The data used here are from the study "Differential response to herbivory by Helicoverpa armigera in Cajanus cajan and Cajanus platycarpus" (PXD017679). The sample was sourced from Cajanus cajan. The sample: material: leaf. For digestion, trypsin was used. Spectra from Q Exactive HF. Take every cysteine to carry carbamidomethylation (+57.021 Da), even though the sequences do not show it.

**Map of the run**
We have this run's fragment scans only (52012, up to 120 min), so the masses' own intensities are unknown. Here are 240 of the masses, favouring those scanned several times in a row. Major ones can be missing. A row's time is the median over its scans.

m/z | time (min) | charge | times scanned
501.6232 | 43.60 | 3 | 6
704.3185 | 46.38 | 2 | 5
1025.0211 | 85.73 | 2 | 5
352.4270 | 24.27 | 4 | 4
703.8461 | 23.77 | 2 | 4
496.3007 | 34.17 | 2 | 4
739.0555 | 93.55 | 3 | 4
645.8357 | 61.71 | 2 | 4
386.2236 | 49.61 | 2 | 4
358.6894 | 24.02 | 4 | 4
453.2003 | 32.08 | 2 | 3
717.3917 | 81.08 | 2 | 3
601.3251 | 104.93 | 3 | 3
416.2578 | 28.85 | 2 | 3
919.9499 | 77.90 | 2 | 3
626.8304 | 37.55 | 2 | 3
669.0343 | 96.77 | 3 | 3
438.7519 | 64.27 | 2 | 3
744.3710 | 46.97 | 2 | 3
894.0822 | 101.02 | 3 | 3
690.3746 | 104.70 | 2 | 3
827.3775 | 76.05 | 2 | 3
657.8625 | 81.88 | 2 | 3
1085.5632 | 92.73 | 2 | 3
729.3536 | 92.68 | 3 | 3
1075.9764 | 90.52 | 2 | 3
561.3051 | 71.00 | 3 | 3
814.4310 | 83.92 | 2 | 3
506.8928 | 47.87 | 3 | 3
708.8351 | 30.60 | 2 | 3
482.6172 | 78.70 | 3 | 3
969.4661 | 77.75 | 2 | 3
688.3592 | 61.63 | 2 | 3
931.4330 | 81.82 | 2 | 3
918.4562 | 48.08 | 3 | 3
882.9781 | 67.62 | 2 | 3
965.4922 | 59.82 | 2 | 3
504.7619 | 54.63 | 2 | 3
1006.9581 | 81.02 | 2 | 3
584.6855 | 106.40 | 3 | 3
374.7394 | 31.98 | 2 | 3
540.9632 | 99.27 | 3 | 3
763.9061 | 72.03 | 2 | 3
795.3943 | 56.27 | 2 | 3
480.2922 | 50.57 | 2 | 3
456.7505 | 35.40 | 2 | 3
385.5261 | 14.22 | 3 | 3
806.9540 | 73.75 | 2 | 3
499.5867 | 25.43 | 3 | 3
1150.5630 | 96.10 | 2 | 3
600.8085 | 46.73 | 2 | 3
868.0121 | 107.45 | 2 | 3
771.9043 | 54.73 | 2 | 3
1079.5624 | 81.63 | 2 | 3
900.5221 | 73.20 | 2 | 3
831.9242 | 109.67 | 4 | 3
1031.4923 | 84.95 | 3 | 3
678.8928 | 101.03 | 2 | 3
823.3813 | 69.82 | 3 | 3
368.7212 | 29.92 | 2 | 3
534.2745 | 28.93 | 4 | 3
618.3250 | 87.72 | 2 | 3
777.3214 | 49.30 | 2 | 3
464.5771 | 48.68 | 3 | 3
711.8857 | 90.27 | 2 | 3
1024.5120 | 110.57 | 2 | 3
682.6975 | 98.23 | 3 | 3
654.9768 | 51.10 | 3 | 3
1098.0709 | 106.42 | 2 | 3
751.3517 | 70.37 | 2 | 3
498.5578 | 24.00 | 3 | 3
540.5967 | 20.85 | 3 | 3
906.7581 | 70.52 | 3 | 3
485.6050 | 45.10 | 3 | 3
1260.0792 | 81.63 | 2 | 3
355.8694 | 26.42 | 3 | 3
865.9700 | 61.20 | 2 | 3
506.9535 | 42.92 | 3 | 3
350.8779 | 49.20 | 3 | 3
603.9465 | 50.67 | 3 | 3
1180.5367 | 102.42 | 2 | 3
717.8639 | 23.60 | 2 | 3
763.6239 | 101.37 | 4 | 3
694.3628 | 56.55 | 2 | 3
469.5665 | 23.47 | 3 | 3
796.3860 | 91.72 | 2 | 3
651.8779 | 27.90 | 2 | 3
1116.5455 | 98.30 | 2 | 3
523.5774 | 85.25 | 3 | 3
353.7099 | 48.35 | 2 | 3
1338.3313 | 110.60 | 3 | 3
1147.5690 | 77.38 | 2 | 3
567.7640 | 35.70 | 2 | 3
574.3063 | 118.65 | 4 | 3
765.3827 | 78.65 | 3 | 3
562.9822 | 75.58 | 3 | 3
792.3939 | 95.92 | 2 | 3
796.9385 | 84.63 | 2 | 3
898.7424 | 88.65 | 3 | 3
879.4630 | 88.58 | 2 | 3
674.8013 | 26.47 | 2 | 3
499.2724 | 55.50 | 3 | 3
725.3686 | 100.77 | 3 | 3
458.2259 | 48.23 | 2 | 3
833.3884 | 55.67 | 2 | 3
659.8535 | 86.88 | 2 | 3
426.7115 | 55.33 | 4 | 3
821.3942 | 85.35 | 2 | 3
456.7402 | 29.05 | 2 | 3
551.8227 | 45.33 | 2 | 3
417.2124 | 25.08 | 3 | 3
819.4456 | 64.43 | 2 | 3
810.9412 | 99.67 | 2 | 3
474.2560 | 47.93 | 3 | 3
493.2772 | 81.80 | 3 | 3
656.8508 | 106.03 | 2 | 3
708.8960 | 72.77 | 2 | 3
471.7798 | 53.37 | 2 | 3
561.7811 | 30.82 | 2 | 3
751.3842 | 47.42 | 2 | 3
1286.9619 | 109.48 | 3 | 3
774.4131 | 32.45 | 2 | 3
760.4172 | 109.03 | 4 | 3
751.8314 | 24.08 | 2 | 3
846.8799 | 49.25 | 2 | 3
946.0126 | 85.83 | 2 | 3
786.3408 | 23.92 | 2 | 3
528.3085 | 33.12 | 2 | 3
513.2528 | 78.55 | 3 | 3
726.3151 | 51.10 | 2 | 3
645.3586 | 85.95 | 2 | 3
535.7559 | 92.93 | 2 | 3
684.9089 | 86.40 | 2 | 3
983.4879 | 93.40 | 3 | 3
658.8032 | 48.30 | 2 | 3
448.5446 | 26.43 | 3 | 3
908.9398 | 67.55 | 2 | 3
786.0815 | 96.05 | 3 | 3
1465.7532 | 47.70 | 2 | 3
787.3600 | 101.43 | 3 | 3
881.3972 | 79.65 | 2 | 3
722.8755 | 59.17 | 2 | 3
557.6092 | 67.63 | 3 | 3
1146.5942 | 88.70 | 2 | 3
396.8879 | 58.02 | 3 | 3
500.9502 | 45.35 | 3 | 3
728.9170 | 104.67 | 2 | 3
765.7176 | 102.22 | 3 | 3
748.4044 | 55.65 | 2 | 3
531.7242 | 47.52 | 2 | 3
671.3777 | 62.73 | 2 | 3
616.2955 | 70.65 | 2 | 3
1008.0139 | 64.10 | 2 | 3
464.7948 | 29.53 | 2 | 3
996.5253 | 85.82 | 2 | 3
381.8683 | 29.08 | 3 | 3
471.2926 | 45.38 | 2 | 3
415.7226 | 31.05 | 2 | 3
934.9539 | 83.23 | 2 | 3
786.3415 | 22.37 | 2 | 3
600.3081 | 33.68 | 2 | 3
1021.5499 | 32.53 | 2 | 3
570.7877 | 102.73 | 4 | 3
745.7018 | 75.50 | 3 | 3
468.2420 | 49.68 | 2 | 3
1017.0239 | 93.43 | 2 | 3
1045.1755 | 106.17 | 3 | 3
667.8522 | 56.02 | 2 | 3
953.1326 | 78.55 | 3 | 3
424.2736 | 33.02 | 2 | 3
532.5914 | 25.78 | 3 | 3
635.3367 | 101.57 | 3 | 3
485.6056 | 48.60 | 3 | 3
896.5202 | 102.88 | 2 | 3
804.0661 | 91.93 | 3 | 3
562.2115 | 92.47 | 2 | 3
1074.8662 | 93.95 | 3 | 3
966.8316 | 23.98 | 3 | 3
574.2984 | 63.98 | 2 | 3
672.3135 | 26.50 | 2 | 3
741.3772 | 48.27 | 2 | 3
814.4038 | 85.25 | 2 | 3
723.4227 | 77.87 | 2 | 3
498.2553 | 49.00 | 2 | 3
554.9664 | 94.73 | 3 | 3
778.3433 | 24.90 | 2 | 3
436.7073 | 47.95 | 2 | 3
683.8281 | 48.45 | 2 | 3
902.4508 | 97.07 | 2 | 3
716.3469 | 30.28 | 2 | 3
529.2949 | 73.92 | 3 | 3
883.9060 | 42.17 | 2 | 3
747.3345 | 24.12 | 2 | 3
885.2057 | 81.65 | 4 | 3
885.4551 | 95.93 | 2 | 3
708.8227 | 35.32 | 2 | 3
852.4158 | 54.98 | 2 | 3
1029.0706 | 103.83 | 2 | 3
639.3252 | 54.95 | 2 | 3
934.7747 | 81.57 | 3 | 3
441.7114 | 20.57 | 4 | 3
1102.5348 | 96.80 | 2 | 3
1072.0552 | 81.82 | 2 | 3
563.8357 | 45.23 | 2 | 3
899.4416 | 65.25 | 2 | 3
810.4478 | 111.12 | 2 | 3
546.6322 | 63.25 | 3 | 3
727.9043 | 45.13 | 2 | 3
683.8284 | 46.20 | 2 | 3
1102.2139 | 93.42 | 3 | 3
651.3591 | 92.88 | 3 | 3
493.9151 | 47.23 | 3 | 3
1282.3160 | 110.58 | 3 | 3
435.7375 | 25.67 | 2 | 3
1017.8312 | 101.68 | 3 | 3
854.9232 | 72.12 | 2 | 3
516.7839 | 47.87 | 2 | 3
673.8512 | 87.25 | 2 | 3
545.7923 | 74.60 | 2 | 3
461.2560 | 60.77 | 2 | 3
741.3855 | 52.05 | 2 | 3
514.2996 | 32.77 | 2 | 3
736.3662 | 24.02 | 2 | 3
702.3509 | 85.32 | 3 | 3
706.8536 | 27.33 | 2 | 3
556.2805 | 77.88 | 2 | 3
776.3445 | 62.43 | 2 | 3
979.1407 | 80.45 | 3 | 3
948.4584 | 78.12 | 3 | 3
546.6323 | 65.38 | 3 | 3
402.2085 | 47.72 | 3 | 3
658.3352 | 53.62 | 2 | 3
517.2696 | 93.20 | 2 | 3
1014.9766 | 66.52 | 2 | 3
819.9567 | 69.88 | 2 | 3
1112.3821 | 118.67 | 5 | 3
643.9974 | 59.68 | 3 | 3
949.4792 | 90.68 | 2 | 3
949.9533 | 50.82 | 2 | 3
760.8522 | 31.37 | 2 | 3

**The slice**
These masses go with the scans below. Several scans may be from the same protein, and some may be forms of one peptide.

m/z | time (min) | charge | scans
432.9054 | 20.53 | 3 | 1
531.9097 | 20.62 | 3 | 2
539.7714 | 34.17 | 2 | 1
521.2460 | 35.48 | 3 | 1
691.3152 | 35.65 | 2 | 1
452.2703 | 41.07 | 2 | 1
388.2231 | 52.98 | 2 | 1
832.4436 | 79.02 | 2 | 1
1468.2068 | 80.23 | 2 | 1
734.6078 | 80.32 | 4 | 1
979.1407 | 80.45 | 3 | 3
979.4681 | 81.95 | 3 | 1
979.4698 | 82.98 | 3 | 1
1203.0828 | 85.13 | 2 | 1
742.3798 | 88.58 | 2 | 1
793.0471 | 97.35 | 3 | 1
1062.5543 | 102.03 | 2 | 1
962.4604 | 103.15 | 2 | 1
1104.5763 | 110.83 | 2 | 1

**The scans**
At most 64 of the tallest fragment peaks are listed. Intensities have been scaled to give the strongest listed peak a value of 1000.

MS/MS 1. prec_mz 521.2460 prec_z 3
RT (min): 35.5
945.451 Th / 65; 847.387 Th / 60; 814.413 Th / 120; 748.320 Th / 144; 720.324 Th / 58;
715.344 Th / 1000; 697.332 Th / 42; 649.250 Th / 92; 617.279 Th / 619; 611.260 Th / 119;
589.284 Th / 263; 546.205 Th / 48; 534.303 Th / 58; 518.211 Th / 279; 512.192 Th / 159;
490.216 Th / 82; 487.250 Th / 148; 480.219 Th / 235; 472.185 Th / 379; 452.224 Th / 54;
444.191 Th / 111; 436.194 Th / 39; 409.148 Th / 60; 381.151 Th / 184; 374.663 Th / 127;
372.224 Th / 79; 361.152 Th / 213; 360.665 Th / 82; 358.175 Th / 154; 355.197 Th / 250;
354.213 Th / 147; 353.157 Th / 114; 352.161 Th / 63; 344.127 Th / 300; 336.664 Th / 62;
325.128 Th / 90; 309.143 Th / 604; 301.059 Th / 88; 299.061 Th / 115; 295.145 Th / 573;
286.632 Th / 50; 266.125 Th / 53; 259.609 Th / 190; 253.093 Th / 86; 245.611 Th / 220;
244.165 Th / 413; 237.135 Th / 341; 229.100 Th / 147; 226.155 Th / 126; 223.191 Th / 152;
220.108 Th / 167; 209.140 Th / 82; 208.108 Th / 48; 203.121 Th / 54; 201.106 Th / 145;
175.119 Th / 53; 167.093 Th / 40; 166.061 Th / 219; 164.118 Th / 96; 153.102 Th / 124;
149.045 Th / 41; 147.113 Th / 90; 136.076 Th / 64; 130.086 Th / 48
Peak identities:
- y1-NH3, 130.086
- y1, 147.113
- int. PM-CO, 201.106
- a2, 209.140
- y2-H2O, 226.155
- int. PM, 229.100
- b2, 237.135
- y2, 244.165
- int. HD, 253.093
- int. AGH, 266.125
- b6++, 309.143
- int. PMD, 344.127
- b3, 352.161
- y3-H2O, 354.213
- y3-NH3, 355.197
- y6++, 358.175
- y3, 372.224
- b7++, 374.663
- int. HDAG, 381.151
- a5, 452.224
- int. PMDQ, 472.185
- b5, 480.219
- y4, 487.250
- a6, 589.284
- b6, 617.279
- y6-H2O, 697.332
- y6, 715.344
- a7, 720.324
- b7, 748.320
- y7, 814.413
- b8, 847.387
- y8, 945.451
Best candidate: VHDAGHMVPMDQPK (confidence 0.99)

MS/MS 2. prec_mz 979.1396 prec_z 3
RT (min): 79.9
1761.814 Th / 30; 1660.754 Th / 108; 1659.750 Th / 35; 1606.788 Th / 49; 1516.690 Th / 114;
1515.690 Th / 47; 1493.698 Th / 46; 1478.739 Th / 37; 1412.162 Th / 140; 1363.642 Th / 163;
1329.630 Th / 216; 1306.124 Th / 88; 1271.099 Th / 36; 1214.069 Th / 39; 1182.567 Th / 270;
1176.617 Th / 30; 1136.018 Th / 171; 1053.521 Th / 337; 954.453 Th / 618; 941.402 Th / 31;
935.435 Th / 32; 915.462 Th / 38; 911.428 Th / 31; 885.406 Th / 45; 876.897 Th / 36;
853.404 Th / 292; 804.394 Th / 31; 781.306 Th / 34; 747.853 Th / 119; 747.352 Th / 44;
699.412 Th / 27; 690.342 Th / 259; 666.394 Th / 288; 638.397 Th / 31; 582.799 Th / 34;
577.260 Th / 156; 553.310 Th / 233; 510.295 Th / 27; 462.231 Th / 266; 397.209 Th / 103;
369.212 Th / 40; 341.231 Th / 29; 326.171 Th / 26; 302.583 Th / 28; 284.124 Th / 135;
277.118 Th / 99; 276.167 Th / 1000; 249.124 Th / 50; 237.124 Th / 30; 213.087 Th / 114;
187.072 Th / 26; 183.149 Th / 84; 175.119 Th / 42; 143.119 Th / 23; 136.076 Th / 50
Peak identities:
- Imm-Y, 136.076
- y1, 175.119
- a2, 183.149
- int. DA, 187.072
- int. PD, 213.087
- int. EF-CO, 249.124
- y2, 276.167
- int. EF, 277.118
- int. PDA, 284.124
- b3, 326.171
- int. ALR, 341.231
- a4, 369.212
- b4, 397.209
- y4, 462.231
- b5, 510.295
- int. PDALR, 553.310
- y5, 577.260
- a6, 638.397
- b6, 666.394
- y6, 690.342
- y7, 853.404
- y8, 954.453
- y9, 1053.521
- y10, 1182.567
- y11, 1329.630
- y13, 1515.690
- b16, 1606.788
- y15, 1659.750
Best candidate: IPDALRPPSNNTGSGEFEVTYLDADTR (confidence 0.99)

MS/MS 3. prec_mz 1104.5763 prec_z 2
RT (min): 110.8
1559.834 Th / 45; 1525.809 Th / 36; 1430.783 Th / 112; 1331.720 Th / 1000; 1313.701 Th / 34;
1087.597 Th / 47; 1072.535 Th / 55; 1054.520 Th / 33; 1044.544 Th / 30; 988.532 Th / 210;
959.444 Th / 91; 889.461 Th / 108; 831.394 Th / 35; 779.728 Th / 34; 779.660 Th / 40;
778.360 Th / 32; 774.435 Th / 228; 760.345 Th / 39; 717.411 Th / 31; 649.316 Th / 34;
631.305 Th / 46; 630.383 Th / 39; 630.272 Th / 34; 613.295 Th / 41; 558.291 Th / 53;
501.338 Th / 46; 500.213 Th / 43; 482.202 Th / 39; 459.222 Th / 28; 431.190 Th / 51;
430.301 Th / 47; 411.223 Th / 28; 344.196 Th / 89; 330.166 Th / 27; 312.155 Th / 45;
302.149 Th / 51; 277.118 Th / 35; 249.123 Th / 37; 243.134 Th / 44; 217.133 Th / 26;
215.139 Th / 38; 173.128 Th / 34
Peak identities:
- int. LE-CO, 215.139
- int. LE, 243.134
- a2, 249.123
- b2, 277.118
- int. SLE-H2O, 312.155
- int. SLE, 330.166
- int. VPF, 344.196
- y4, 430.301
- b4-H2O, 431.190
- y5, 501.338
- int. PFVVD, 558.291
- y6, 630.383
- b6-H2O, 631.305
- b6, 649.316
- y7, 717.411
- b7-H2O, 760.345
- y8, 774.435
- b7, 778.360
- y9, 889.461
- y10, 988.532
- y11, 1087.597
- y13-H2O, 1313.701
- y13, 1331.720
- y14, 1430.783
- y15, 1559.834
Best candidate: EFATSLEVPFVVDGSEAGLLK (confidence 0.99)

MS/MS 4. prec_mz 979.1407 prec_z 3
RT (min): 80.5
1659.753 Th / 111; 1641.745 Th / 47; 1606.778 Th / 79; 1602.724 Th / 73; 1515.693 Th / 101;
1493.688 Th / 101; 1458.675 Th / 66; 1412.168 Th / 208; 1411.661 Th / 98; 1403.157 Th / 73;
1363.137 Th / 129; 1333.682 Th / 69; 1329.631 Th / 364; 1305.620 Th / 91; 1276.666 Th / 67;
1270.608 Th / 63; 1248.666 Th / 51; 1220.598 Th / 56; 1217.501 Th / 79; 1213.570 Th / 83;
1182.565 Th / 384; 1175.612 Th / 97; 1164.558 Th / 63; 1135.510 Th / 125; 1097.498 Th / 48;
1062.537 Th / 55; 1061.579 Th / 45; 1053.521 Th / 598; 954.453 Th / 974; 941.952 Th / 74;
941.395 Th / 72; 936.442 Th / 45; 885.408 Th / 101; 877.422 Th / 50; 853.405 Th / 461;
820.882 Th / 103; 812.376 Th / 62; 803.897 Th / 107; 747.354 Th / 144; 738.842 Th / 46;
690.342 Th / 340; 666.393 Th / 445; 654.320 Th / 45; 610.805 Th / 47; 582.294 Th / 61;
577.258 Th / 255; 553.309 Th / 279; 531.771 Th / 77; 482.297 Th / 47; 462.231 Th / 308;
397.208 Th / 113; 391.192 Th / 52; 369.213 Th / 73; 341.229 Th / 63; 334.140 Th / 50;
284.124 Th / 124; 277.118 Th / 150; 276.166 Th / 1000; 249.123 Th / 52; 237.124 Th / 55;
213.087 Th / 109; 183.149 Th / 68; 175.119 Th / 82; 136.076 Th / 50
The same precursor as scan 2. Recurring here: that scan's y6, y7, y8, y9, y10, y11, y13 and y15.
Peak identities:
- Imm-Y, 136.076
- y1, 175.119
- a2, 183.149
- int. PD, 213.087
- int. EF-CO, 249.123
- y2, 276.166
- int. EF, 277.118
- int. PDA, 284.124
- int. GEF, 334.140
- int. ALR, 341.229
- a4, 369.213
- y3, 391.192
- b4, 397.208
- y4, 462.231
- int. PDALR, 553.309
- y5, 577.258
- b6, 666.393
- y6, 690.342
- b16++, 803.897
- y7, 853.405
- b17++, 877.422
- y8-H2O, 936.442
- b18++, 941.952
- y8, 954.453
- y9, 1053.521
- b10, 1061.579
- y21++, 1135.510
- y10-H2O, 1164.558
- b11, 1175.612
- y10, 1182.565
- y22++, 1213.570
- a12, 1248.666
- b12, 1276.666
- y24++, 1305.620
- y11, 1329.631
- b13, 1333.682
- y25++, 1363.137
- y26-NH3++, 1403.157
- y26++, 1411.661
- y26++ iso1, 1412.168
- y12, 1458.675
- y13, 1515.693
- y14, 1602.724
- b16, 1606.778
- y15-H2O, 1641.745
- y15, 1659.753
Best candidate: IPDALRPPSNNTGSGEFEVTYLDADTR (confidence 0.99)

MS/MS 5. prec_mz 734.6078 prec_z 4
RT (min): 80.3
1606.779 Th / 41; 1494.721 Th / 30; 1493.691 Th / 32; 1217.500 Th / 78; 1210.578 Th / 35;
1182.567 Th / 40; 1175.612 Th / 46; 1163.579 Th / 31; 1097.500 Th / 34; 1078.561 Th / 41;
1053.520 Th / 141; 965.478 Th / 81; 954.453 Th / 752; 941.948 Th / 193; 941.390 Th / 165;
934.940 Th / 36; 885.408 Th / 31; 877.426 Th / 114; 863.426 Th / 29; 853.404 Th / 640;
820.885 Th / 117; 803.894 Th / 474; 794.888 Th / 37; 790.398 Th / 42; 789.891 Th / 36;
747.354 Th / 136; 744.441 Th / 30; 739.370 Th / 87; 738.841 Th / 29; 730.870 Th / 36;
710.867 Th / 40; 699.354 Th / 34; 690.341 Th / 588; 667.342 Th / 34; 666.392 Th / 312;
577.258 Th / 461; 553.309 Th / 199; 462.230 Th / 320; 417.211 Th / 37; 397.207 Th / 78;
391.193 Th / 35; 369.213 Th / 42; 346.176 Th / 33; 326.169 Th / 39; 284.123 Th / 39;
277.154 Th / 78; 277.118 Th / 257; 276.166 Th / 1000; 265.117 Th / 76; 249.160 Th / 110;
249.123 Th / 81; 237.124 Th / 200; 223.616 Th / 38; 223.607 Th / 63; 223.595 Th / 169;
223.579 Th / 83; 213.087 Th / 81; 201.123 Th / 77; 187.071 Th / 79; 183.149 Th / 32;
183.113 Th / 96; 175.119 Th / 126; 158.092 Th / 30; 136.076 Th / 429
Same neutral mass as scan 4, in a different charge state and at about the same time. Recurring here: scan 4's y3, y4, y5, y6, y7, y8, y9 and y10.
Peak identities:
- Imm-Y, 136.076
- y1-NH3, 158.092
- y1, 175.119
- int. VT-H2O, 183.113
- a2, 183.149
- int. DA, 187.071
- int. VT, 201.123
- int. PD, 213.087
- int. TY-CO, 237.124
- int. EF-CO, 249.123
- int. YL-CO, 249.160
- int. TY, 265.117
- y2, 276.166
- int. EF, 277.118
- int. YL, 277.154
- int. PDA, 284.123
- b3, 326.169
- a4, 369.213
- y3, 391.193
- b4, 397.207
- y4, 462.230
- int. PDALR, 553.309
- y5, 577.258
- b6, 666.392
- b13++, 667.342
- y6, 690.341
- b14++, 710.867
- b15++, 739.370
- b16-H2O++, 794.888
- b16++, 803.894
- y7, 853.404
- b17++, 877.426
- b18++, 941.948
- y8, 954.453
- y9, 1053.520
- b11, 1175.612
- y10, 1182.567
- b16, 1606.779
Best candidate: IPDALRPPSNNTGSGEFEVTYLDADTR (confidence 0.99)

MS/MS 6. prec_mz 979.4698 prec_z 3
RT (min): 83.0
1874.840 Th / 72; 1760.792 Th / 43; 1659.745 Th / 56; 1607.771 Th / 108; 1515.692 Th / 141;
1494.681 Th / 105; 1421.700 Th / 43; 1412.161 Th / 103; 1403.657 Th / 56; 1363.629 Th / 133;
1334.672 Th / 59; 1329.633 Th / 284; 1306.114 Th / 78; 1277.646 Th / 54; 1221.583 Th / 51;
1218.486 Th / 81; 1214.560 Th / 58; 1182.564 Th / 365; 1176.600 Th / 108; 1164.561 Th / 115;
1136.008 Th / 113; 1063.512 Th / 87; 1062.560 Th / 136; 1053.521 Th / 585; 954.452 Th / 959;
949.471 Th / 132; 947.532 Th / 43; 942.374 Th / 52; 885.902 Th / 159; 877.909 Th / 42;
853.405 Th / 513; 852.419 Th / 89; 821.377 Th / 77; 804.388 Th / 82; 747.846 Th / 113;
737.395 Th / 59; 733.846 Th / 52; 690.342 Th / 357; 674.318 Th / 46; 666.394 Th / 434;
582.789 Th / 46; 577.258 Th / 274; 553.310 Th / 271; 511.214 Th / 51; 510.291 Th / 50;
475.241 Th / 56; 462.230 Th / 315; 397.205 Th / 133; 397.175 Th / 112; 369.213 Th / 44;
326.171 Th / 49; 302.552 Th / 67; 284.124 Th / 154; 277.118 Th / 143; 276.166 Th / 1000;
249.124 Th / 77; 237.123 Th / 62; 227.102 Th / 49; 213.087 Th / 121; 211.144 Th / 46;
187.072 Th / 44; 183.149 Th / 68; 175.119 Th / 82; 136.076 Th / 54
Relative to scan 5, this peptide measures about 0.99 Da heavier. Recurring here: scan 5's y2, y4, y5, y6, y7, y8, y9 and y10. Shifted by that mass, divided by the ion's charge: scan 5's b11 to 1176.600, b16 to 1607.771, b16++ to 804.388.
Peak identities:
- Imm-Y, 136.076
- y1, 175.119
- a2, 183.149
- int. DA, 187.072
- b2, 211.144
- int. PD, 213.087
- int. EF-CO, 249.124
- y2, 276.166
- int. EF, 277.118
- int. PDA, 284.124
- b3, 326.171
- a4, 369.213
- b4, 397.205
- y4, 462.230
- b5, 510.291
- int. PPSN[Deamidated]N, 511.214
- int. PDALR, 553.310
- y5, 577.258
- b6, 666.394
- y6, 690.342
- b16++, 804.388
- y15-H2O++, 821.377
- y7, 853.405
- b9, 947.532
- y8, 954.452
- y9, 1053.521
- b10, 1062.560
- y21++, 1136.008
- y10-H2O, 1164.561
- b11, 1176.600
- y10, 1182.564
- b12, 1277.646
- y24++, 1306.114
- y11, 1329.633
- b13, 1334.672
- y25++, 1363.629
- y26++, 1412.161
- b14, 1421.700
- y13, 1515.692
- b16, 1607.771
- y15, 1659.745
- y16, 1760.792
- y17, 1874.840
Best candidate: IPDALRPPSN[Deamidated]NTGSGEFEVTYLDADTR (confidence 0.98)

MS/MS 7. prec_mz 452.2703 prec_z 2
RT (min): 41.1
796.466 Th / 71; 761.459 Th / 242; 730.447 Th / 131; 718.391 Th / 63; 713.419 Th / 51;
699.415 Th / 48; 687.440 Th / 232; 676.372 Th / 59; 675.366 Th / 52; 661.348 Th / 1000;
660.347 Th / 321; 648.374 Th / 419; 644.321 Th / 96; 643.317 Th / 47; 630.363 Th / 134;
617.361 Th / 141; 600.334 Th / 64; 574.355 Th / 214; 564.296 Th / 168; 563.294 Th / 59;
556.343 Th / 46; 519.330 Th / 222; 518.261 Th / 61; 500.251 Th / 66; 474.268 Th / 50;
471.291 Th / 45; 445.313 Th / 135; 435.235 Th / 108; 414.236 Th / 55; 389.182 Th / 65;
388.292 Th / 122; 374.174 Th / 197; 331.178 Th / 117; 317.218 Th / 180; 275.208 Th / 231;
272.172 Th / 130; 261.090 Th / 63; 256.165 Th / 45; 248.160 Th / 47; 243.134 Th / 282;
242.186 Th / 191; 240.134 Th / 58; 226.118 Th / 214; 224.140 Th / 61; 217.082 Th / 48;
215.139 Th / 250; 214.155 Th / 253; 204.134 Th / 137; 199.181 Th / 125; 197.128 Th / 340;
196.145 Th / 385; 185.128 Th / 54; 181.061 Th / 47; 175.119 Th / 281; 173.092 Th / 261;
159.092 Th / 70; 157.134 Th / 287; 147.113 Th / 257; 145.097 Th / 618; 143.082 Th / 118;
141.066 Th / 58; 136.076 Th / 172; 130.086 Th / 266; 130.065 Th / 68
Peak identities:
- y1-NH3, 130.086
- b2, 143.082
- y1, 147.113
- b3, 256.165
- y2, 275.208
- y3, 388.292
- y4, 519.330
- y5-H2O, 630.363
- y5, 648.374
- y6, 761.459
Best candidate: AALEMLKK (confidence 0.90)

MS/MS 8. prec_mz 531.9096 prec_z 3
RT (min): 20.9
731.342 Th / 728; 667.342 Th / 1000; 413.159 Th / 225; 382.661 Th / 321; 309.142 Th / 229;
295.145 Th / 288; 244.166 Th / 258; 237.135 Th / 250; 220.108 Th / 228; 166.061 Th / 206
Compared with scan 1, this peptide measures about 31.99 Da heavier. The peaks in common include that scan's b2, b6++ and y2.
Peak identities:
- b2, 237.135
- y2, 244.166
- b6++, 309.142
- b7++, 382.661
- int. AGHM[Oxidation], 413.159
- y6-CH4SO, 667.342
- y6, 731.342
Best candidate: VHDAGHM[Oxidation]VPM[Oxidation]DQPK (confidence 0.90)

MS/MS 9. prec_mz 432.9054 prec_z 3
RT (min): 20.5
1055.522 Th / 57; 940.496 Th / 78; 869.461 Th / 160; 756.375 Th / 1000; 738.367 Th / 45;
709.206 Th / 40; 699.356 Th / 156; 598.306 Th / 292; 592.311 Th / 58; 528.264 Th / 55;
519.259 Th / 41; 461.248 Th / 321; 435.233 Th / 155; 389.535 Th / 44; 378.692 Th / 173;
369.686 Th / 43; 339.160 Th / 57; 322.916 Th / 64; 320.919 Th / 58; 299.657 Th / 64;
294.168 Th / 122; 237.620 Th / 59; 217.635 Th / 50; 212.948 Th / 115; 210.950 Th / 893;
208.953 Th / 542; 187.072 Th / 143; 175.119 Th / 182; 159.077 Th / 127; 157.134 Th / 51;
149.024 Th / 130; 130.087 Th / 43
Peak identities:
- int. GT, 159.077
- y1, 175.119
- int. DA, 187.072
- y5++, 299.657
- y7-H2O++, 369.686
- y7++, 378.692
- y8++, 435.233
- y4, 461.248
- y10-H2O++, 519.259
- y10++, 528.264
- y11++, 592.311
- y5, 598.306
- y6, 699.356
- y7-H2O, 738.367
- y7, 756.375
- y8, 869.461
- y9, 940.496
- y10, 1055.522
Best candidate: IKDAIGTHNTAR (confidence 0.99)

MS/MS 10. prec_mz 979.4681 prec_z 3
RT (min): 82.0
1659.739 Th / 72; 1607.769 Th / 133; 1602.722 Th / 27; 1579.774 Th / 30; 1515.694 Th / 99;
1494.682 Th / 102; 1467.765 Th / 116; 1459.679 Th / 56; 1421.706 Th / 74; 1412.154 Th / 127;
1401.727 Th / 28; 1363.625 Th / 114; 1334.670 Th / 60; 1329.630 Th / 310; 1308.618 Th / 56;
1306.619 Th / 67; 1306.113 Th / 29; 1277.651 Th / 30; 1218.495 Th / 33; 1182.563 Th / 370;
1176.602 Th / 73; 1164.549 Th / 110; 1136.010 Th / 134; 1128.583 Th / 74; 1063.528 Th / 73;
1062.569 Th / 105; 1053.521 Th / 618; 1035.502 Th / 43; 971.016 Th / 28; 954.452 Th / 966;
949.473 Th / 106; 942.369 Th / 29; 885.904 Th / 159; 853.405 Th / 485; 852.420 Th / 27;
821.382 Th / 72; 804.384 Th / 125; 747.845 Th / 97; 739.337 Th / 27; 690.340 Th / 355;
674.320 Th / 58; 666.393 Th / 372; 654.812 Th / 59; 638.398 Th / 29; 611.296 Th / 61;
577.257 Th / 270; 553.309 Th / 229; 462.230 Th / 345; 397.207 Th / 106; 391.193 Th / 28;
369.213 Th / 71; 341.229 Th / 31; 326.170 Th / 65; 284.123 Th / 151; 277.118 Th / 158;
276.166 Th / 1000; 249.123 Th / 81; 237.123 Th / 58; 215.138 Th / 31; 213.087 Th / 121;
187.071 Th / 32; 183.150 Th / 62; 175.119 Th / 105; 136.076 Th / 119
Same precursor as scan 6. Shared peaks include that scan's y10, y11, y13, y15, y21++, y24++, y25++ and y26++.
Peak identities:
- Imm-Y, 136.076
- y1, 175.119
- a2, 183.150
- int. DA, 187.071
- int. PD, 213.087
- int. EF-CO, 249.123
- y2, 276.166
- int. EF, 277.118
- int. PDA, 284.123
- b3, 326.170
- int. ALR, 341.229
- a4, 369.213
- y3, 391.193
- b4, 397.207
- y4, 462.230
- int. PDALR, 553.309
- y5, 577.257
- a6, 638.398
- b6, 666.393
- y6, 690.340
- b16++, 804.384
- y7, 853.405
- y8, 954.452
- y9-H2O, 1035.502
- y9, 1053.521
- y21++, 1136.010
- y10-H2O, 1164.549
- b11, 1176.602
- y10, 1182.563
- b12, 1277.651
- y24++, 1306.113
- y24++ iso1, 1306.619
- y11, 1329.630
- b13, 1334.670
- y25++, 1363.625
- y26++, 1412.154
- b14, 1421.706
- y13, 1515.694
- a16, 1579.774
- y14, 1602.722
- b16, 1607.769
- y15, 1659.739
Best candidate: IPDALRPPSN[Deamidated]NTGSGEFEVTYLDADTR (confidence 0.85); IPDALRPPSNN[Deamidated]TGSGEFEVTYLDADTR (confidence 0.10)

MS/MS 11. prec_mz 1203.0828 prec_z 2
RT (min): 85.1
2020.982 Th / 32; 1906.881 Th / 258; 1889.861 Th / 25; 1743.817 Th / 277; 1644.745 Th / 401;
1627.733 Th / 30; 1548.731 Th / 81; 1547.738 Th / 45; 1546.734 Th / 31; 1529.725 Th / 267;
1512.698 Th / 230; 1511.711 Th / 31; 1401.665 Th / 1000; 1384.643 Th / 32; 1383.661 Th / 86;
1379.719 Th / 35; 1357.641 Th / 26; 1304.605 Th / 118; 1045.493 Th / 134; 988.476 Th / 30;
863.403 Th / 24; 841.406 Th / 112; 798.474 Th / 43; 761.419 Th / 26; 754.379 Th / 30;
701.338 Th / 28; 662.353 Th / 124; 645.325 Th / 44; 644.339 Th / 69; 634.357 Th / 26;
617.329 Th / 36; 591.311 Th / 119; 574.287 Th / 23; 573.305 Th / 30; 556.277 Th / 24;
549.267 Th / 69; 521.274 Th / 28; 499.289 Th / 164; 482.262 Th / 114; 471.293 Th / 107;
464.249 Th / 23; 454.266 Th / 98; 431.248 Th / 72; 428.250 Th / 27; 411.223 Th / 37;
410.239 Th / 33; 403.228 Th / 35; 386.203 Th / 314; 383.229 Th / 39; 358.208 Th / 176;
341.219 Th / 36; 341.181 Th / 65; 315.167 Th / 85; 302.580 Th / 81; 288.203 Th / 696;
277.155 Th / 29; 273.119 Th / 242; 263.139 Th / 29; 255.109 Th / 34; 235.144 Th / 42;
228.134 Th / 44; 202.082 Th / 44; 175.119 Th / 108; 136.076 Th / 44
Peak identities:
- Imm-Y, 136.076
- y1, 175.119
- int. SN, 202.082
- int. NL, 228.134
- int. YV-CO, 235.144
- b3-H2O, 255.109
- int. YV, 263.139
- b3, 273.119
- int. LY, 277.155
- y2, 288.203
- int. SNL, 315.167
- int. NLL, 341.219
- a4, 358.208
- b4, 386.203
- y3, 403.228
- int. SNLL, 428.250
- a5, 471.293
- b5-NH3, 482.262
- b5, 499.289
- y5-H2O, 573.305
- y5-NH3, 574.287
- y5, 591.311
- a6, 634.357
- b6-H2O, 644.339
- b6-NH3, 645.325
- b6, 662.353
- y13++, 701.338
- y6, 754.379
- b7, 761.419
- y7, 841.406
- y16-H2O++, 863.403
- y8, 988.476
- y9, 1045.493
- y12, 1304.605
- y13-H2O, 1383.661
- y13-NH3, 1384.643
- y13, 1401.665
- y14-H2O, 1511.711
- y14-NH3, 1512.698
- y14, 1529.725
- b15-NH3, 1547.738
- b15-NH3 iso1, 1548.731
- y15-NH3, 1627.733
- y15, 1644.745
- y16, 1743.817
- y17-NH3, 1889.861
- y17, 1906.881
Best candidate: ASNLLYVDQPTGTGFSYSTDLR (confidence 0.99)

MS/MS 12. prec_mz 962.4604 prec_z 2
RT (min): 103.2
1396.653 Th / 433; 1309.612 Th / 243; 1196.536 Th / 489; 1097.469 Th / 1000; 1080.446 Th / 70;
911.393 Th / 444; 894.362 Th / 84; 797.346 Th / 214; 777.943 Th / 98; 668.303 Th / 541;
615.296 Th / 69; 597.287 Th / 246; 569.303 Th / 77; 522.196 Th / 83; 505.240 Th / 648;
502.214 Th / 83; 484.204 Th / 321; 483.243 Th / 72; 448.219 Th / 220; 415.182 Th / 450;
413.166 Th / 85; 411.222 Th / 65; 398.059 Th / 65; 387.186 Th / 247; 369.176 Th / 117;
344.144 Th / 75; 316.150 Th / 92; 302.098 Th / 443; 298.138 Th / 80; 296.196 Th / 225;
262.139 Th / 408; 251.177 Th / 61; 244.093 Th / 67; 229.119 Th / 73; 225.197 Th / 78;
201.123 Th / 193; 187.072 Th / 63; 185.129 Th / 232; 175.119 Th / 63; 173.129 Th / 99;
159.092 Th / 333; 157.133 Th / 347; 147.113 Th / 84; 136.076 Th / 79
Peak identities:
- Imm-Y, 136.076
- y1, 147.113
- a2, 157.133
- Imm-W, 159.092
- int. LS-CO, 173.129
- b2, 185.129
- int. AD, 187.072
- int. LS, 201.123
- int. DL, 229.119
- int. NE, 244.093
- y2, 262.139
- int. DLS-H2O, 298.138
- int. ADD, 302.098
- int. DLS, 316.150
- int. DDL, 344.144
- a4, 387.186
- b4, 415.182
- y3, 448.219
- y4, 505.240
- int. YGWD, 522.196
- b6-H2O, 597.287
- b6, 615.296
- y5, 668.303
- y6, 797.346
- y7-NH3, 894.362
- y7, 911.393
- y8-NH3, 1080.446
- y8, 1097.469
- y9, 1196.536
- y10, 1309.612
- y11, 1396.653
Best candidate: IADDLSLVWNEYGWDK (confidence 0.99)

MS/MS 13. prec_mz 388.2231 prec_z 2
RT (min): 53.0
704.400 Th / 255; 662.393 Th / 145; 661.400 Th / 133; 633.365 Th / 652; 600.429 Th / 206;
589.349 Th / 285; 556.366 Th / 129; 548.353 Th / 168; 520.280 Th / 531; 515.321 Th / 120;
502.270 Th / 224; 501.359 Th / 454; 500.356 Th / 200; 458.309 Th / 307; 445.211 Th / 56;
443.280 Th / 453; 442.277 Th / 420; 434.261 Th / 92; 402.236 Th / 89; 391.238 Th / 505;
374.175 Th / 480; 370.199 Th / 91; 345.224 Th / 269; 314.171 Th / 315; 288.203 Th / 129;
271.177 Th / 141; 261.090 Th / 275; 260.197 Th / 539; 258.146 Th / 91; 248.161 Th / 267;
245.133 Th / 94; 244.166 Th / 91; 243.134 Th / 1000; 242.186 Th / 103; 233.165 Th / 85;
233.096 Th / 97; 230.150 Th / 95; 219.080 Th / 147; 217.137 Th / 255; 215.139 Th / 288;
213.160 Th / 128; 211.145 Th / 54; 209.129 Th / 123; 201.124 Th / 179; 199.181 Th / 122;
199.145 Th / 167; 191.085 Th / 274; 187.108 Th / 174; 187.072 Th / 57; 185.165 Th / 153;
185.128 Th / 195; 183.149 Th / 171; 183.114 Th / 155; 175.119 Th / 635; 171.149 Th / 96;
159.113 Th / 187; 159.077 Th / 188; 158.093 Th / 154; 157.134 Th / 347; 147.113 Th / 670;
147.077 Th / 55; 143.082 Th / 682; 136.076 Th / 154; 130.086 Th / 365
Against scan 7, this peptide measures about 128.09 Da lighter. Recurring here: scan 7's b2 and y1. Moved by the same mass: scan 7's y3 to 260.197 (y2 here), y4 to 391.238 (y3 here), y5 to 520.280 (y4 here), y6 to 633.365 (y5 here).
Peak identities:
- y1-NH3, 130.086
- b2, 143.082
- y1, 147.113
- y2-H2O, 242.186
- y2, 260.197
- int. ALE, 314.171
- int. LEM, 374.175
- y3, 391.238
- int. ALEM, 445.211
- y4-H2O, 502.270
- y4, 520.280
- y5, 633.365
- y6, 704.400
Best candidate: AALEMLK (confidence 0.99)

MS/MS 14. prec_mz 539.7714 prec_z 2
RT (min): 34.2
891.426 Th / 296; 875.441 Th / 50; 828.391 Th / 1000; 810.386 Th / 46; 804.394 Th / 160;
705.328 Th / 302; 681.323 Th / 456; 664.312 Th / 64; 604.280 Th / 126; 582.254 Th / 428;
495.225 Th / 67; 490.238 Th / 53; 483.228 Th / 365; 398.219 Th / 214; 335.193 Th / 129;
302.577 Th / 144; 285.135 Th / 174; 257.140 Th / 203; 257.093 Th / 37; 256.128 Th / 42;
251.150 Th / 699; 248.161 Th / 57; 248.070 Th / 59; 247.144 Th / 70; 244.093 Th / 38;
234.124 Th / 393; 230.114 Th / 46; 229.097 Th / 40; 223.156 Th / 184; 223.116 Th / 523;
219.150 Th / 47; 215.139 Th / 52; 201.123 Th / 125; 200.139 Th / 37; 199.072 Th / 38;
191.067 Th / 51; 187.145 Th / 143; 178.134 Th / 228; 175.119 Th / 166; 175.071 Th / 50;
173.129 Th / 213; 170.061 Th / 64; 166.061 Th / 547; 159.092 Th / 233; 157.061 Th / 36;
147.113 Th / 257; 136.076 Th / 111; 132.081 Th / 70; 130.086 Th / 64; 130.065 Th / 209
Peak identities:
- y1-NH3, 130.086
- y1, 147.113
- int. FV-CO, 219.150
- a2, 223.156
- int. FV, 247.144
- int. SC, 248.070
- y2, 248.161
- b2, 251.150
- int. HF-CO, 257.140
- int. HF, 285.135
- y3, 335.193
- b3, 398.219
- y8++, 483.228
- y4, 495.225
- y5, 582.254
- y6, 681.323
- y7-H2O, 810.386
- y7, 828.391
Best candidate: IHFVSCSTK (confidence 0.99)

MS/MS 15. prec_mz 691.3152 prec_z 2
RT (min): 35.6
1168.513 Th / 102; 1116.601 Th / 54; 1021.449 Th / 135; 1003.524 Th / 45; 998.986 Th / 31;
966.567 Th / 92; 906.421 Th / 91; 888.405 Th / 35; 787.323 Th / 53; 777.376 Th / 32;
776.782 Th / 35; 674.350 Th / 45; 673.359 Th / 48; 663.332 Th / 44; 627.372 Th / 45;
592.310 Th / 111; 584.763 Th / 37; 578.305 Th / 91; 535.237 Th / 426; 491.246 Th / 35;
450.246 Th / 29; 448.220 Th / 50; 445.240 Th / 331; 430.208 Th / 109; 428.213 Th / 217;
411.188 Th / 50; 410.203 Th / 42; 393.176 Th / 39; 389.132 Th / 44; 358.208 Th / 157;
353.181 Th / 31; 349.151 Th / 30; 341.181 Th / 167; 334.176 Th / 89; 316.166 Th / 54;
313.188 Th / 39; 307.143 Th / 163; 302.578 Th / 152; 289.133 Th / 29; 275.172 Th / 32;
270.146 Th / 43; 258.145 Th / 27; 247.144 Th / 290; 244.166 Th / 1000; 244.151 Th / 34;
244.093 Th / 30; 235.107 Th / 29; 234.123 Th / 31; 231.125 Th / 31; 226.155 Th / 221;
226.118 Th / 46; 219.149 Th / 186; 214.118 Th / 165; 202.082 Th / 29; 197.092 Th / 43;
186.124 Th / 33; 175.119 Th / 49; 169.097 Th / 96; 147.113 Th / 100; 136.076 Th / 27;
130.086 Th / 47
Peak identities:
- y1-NH3, 130.086
- y1, 147.113
- a2, 186.124
- b2-NH3, 197.092
- b2, 214.118
- y2-H2O, 289.133
- y2, 307.143
- int. PMC, 389.132
- y4, 535.237
- y9++, 584.763
- y5, 663.332
- y6, 777.376
- y7-H2O, 888.405
- y7, 906.421
- y8, 1021.449
- y9, 1168.513
Best candidate: VNFDENKPMCK (confidence 0.99)

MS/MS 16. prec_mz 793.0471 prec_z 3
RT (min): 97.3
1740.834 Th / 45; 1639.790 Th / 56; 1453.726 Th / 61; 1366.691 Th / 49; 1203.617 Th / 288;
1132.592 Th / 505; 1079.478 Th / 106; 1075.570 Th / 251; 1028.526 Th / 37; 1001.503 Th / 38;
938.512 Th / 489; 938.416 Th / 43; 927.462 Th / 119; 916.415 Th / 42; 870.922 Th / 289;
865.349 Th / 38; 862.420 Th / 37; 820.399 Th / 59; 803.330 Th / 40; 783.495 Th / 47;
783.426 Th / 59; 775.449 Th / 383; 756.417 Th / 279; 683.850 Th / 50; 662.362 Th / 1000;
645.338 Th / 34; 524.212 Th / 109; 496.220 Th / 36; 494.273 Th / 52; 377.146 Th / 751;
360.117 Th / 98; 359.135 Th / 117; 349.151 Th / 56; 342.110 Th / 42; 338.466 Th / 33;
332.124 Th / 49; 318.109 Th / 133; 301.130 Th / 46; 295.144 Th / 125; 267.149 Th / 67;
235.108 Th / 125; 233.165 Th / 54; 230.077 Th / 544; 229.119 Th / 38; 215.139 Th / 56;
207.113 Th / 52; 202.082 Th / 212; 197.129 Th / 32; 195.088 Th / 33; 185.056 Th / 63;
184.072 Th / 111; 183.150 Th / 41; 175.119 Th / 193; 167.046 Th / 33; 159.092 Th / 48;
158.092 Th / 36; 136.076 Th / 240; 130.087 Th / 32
Peak identities:
- Imm-Y, 136.076
- y1-NH3, 158.092
- y1, 175.119
- int. GH, 195.088
- int. IT-H2O, 197.129
- a2, 202.082
- int. YA-CO, 207.113
- int. IT, 215.139
- b2, 230.077
- int. YA, 235.108
- int. FF-CO, 267.149
- int. FF, 295.144
- int. HY, 301.130
- a3, 349.151
- b3-H2O, 359.135
- b3-NH3, 360.117
- b3, 377.146
- y4, 494.273
- a4, 496.220
- b4, 524.212
- y6-NH3, 645.338
- y6, 662.362
- y12++, 683.850
- y7, 775.449
- y15++, 820.399
- y16++, 870.922
- y17++, 927.462
- y8, 938.512
- y9, 1075.570
- y10, 1132.592
- y12, 1366.691
- y13, 1453.726
- y15, 1639.790
- y16, 1740.834
Best candidate: NDFFITGESYAGHYIPAFATR (confidence 0.99)

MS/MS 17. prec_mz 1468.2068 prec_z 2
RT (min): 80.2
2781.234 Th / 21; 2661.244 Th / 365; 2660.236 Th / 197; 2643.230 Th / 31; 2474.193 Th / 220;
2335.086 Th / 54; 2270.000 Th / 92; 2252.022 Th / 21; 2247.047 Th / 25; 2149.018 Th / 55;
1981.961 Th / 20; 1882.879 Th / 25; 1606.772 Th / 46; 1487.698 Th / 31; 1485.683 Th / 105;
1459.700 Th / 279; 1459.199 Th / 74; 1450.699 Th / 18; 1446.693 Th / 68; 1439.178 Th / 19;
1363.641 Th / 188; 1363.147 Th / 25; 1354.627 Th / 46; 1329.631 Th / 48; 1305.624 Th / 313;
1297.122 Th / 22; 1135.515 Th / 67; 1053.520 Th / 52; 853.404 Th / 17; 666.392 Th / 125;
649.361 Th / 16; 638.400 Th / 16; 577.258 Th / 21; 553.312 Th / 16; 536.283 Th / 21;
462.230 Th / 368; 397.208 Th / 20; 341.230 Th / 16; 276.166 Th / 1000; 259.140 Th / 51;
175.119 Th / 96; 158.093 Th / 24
Same neutral mass as scan 4, in a different charge state and at about the same time. Shared peaks include that scan's y4, y5, y7, y9, y11, y21++, y24++ and y25++.
Peak identities:
- y1-NH3, 158.093
- y1, 175.119
- y2-NH3, 259.140
- y2, 276.166
- int. ALR, 341.230
- b4, 397.208
- y4, 462.230
- int. PDALR, 553.312
- y5, 577.258
- a6, 638.400
- b6-NH3, 649.361
- b6, 666.392
- y7, 853.404
- y9, 1053.520
- y21++, 1135.515
- y24-NH3++, 1297.122
- y24++, 1305.624
- y11, 1329.631
- y25-NH3++, 1354.627
- y25++, 1363.147
- precursor-H2O++, 1459.199
- precursor-NH3++, 1459.700
- b16, 1606.772
- b18, 1882.879
- b19, 1981.961
- y21-H2O, 2252.022
- y21, 2270.000
- b23, 2474.193
- b25-NH3, 2643.230
- b25, 2660.236
- b25 iso1, 2661.244
Best candidate: IPDALRPPSNNTGSGEFEVTYLDADTR (confidence 0.90)

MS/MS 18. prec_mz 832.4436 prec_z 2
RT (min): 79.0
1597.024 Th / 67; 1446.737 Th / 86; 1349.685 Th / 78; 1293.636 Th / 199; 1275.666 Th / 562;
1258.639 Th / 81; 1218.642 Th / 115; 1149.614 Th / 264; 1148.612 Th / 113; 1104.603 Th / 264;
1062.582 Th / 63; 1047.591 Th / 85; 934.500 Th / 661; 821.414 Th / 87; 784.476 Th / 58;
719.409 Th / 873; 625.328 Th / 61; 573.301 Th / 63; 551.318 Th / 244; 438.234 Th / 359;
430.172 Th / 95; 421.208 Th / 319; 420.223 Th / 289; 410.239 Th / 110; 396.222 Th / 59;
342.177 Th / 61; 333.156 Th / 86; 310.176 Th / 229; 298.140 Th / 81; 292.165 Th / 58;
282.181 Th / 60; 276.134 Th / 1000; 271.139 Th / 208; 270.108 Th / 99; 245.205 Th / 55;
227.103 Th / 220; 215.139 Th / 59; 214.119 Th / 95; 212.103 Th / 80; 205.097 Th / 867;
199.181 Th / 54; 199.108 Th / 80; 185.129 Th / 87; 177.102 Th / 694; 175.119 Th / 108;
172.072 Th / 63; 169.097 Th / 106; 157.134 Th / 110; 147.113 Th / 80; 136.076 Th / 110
Peak identities:
- Imm-Y, 136.076
- y1, 147.113
- int. AI-CO, 157.134
- int. PA, 169.097
- int. GN, 172.072
- a2, 177.102
- int. AI, 185.129
- b2, 205.097
- int. NP, 212.103
- int. LT, 215.139
- b3, 276.134
- int. PAI, 282.181
- y2-H2O, 292.165
- y2, 310.176
- int. IGNG, 342.177
- int. NPAI, 396.222
- int. PAIQ, 410.239
- y3-H2O, 420.223
- y3-NH3, 421.208
- y3, 438.234
- y4, 551.318
- int. PAIQY, 573.301
- y6, 719.409
- y8, 934.500
- y9, 1047.591
- y10, 1104.603
- y11, 1218.642
- y12-NH3, 1258.639
- y12, 1275.666
Best candidate: GFAIGNGLTNPAIQYK (confidence 0.99)

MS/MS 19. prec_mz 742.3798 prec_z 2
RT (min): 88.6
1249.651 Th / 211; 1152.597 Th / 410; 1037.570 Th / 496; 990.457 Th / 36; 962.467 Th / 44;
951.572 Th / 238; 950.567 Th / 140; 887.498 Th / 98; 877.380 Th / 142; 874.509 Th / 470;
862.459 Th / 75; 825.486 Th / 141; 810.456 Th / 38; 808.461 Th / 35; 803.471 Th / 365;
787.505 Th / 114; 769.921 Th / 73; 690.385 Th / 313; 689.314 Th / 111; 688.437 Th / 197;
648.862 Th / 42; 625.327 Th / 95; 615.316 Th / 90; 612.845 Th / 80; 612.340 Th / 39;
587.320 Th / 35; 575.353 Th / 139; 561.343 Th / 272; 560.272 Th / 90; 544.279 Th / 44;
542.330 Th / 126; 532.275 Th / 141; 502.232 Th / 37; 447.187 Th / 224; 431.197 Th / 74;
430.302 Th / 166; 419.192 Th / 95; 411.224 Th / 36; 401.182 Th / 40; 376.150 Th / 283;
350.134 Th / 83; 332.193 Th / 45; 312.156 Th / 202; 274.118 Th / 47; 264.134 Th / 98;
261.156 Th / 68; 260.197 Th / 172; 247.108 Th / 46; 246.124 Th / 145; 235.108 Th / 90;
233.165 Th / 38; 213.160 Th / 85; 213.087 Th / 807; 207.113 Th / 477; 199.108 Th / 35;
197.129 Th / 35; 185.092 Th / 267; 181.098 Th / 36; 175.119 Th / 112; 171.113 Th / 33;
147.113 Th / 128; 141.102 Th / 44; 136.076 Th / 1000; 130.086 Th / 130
Peak identities:
- y1-NH3, 130.086
- Imm-Y, 136.076
- y1, 147.113
- int. GI, 171.113
- int. PD-CO, 185.092
- a2, 207.113
- int. PD, 213.087
- b2, 235.108
- y2, 260.197
- int. DYA, 350.134
- int. YPD, 376.150
- a4, 419.192
- y4, 430.302
- int. LEMG, 431.197
- b4, 447.187
- int. PDYAL, 560.272
- y5, 561.343
- y11++, 625.327
- int. PDYALE, 689.314
- y6, 690.385
- y7, 803.471
- y8, 874.509
- y9, 1037.570
- y10, 1152.597
- y11, 1249.651
Best candidate: AYPDYALEMGIIK (confidence 0.99)

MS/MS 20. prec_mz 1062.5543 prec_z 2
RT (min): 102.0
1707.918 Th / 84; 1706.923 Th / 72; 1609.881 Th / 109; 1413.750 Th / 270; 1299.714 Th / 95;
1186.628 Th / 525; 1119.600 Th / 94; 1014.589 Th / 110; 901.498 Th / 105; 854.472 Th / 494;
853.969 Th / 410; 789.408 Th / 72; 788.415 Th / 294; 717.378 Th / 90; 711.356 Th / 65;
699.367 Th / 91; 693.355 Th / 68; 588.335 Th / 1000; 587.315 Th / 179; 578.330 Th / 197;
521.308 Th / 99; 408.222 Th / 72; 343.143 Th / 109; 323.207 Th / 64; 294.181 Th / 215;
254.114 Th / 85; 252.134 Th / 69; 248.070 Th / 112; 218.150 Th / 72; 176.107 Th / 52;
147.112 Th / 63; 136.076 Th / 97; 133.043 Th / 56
Peak identities:
- a1, 133.043
- y1, 147.112
- y2, 218.150
- b2, 248.070
- int. GPP, 252.134
- int. PPV, 294.181
- b3-H2O, 343.143
- int. PPVN, 408.222
- int. PPVNI, 521.308
- int. PPVNIG, 578.330
- y6, 588.335
- y7-H2O, 699.367
- b7, 711.356
- y7, 717.378
- y8, 788.415
- y17++, 853.969
- y17++ iso1, 854.472
- y9, 901.498
- y10, 1014.589
- y12, 1186.628
- y13, 1299.714
- y14, 1413.750
- y16, 1609.881
- y17, 1706.923
- y17 iso1, 1707.918
Best candidate: CSIGPPVNIGDLLAEPSSVAK (confidence 0.99)

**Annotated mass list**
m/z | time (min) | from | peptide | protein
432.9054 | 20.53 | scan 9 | IKDAIGTHNTAR | Thioredoxin domain-containing protein (A0A151RH36)
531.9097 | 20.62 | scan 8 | VHDAGHM[Oxidation]VPM[Oxidation]DQPK | Carboxypeptidase (A0A151S285)
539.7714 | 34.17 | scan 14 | IHFVSCSTK | Carboxypeptidase (A0A151S285)
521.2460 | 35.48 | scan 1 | VHDAGHMVPMDQPK | Carboxypeptidase (A0A151S285)
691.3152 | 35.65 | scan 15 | VNFDENKPMCK | Thioredoxin domain-containing protein (A0A151RH36)
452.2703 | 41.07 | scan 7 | AALEMLKK | Carboxypeptidase (A0A151S285)
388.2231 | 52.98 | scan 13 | AALEMLK | Carboxypeptidase (A0A151S285)
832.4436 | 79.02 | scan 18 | GFAIGNGLTNPAIQYK | Carboxypeptidase (A0A151S285)
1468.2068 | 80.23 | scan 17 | IPDALRPPSNNTGSGEFEVTYLDADTR | Plastid lipid-associated protein/fibrillin conserved domain-containing protein (A0A151U5T9)
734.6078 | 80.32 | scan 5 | IPDALRPPSNNTGSGEFEVTYLDADTR | Plastid lipid-associated protein/fibrillin conserved domain-containing protein (A0A151U5T9)
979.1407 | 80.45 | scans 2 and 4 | IPDALRPPSNNTGSGEFEVTYLDADTR | Plastid lipid-associated protein/fibrillin conserved domain-containing protein (A0A151U5T9)
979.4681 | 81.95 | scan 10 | IPDALRPPSN[Deamidated]NTGSGEFEVTYLDADTR (site uncertain) | Plastid lipid-associated protein/fibrillin conserved domain-containing protein (A0A151U5T9)
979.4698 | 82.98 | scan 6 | IPDALRPPSN[Deamidated]NTGSGEFEVTYLDADTR | Plastid lipid-associated protein/fibrillin conserved domain-containing protein (A0A151U5T9)
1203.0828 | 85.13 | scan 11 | ASNLLYVDQPTGTGFSYSTDLR | Carboxypeptidase (A0A151S285)
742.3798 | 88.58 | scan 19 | AYPDYALEMGIIK | Carboxypeptidase (A0A151S285)
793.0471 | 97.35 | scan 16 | NDFFITGESYAGHYIPAFATR | Carboxypeptidase (A0A151S285)
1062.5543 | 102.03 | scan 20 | CSIGPPVNIGDLLAEPSSVAK | Thioredoxin domain-containing protein (A0A151RH36)
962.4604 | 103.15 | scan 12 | IADDLSLVWNEYGWDK | Carboxypeptidase (A0A151S285)
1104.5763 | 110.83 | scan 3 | EFATSLEVPFVVDGSEAGLLK | Carboxypeptidase (A0A151S285)

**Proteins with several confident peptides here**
- Scans 1, 3, 7, 8, 11, 12, 13, 14, 16, 18 and 19: 10 peptides of Carboxypeptidase (KK1_029348, A0A151S285). These scans cover residues 144-181, 211-231, 248-276, 365-373, 430-450 and 460-481 of its 501 residues.
- Scans 9, 15 and 20: 3 peptides of Thioredoxin domain-containing protein (KK1_036881, A0A151RH36). These scans cover residues 56-66 and 99-131 of its 138 residues.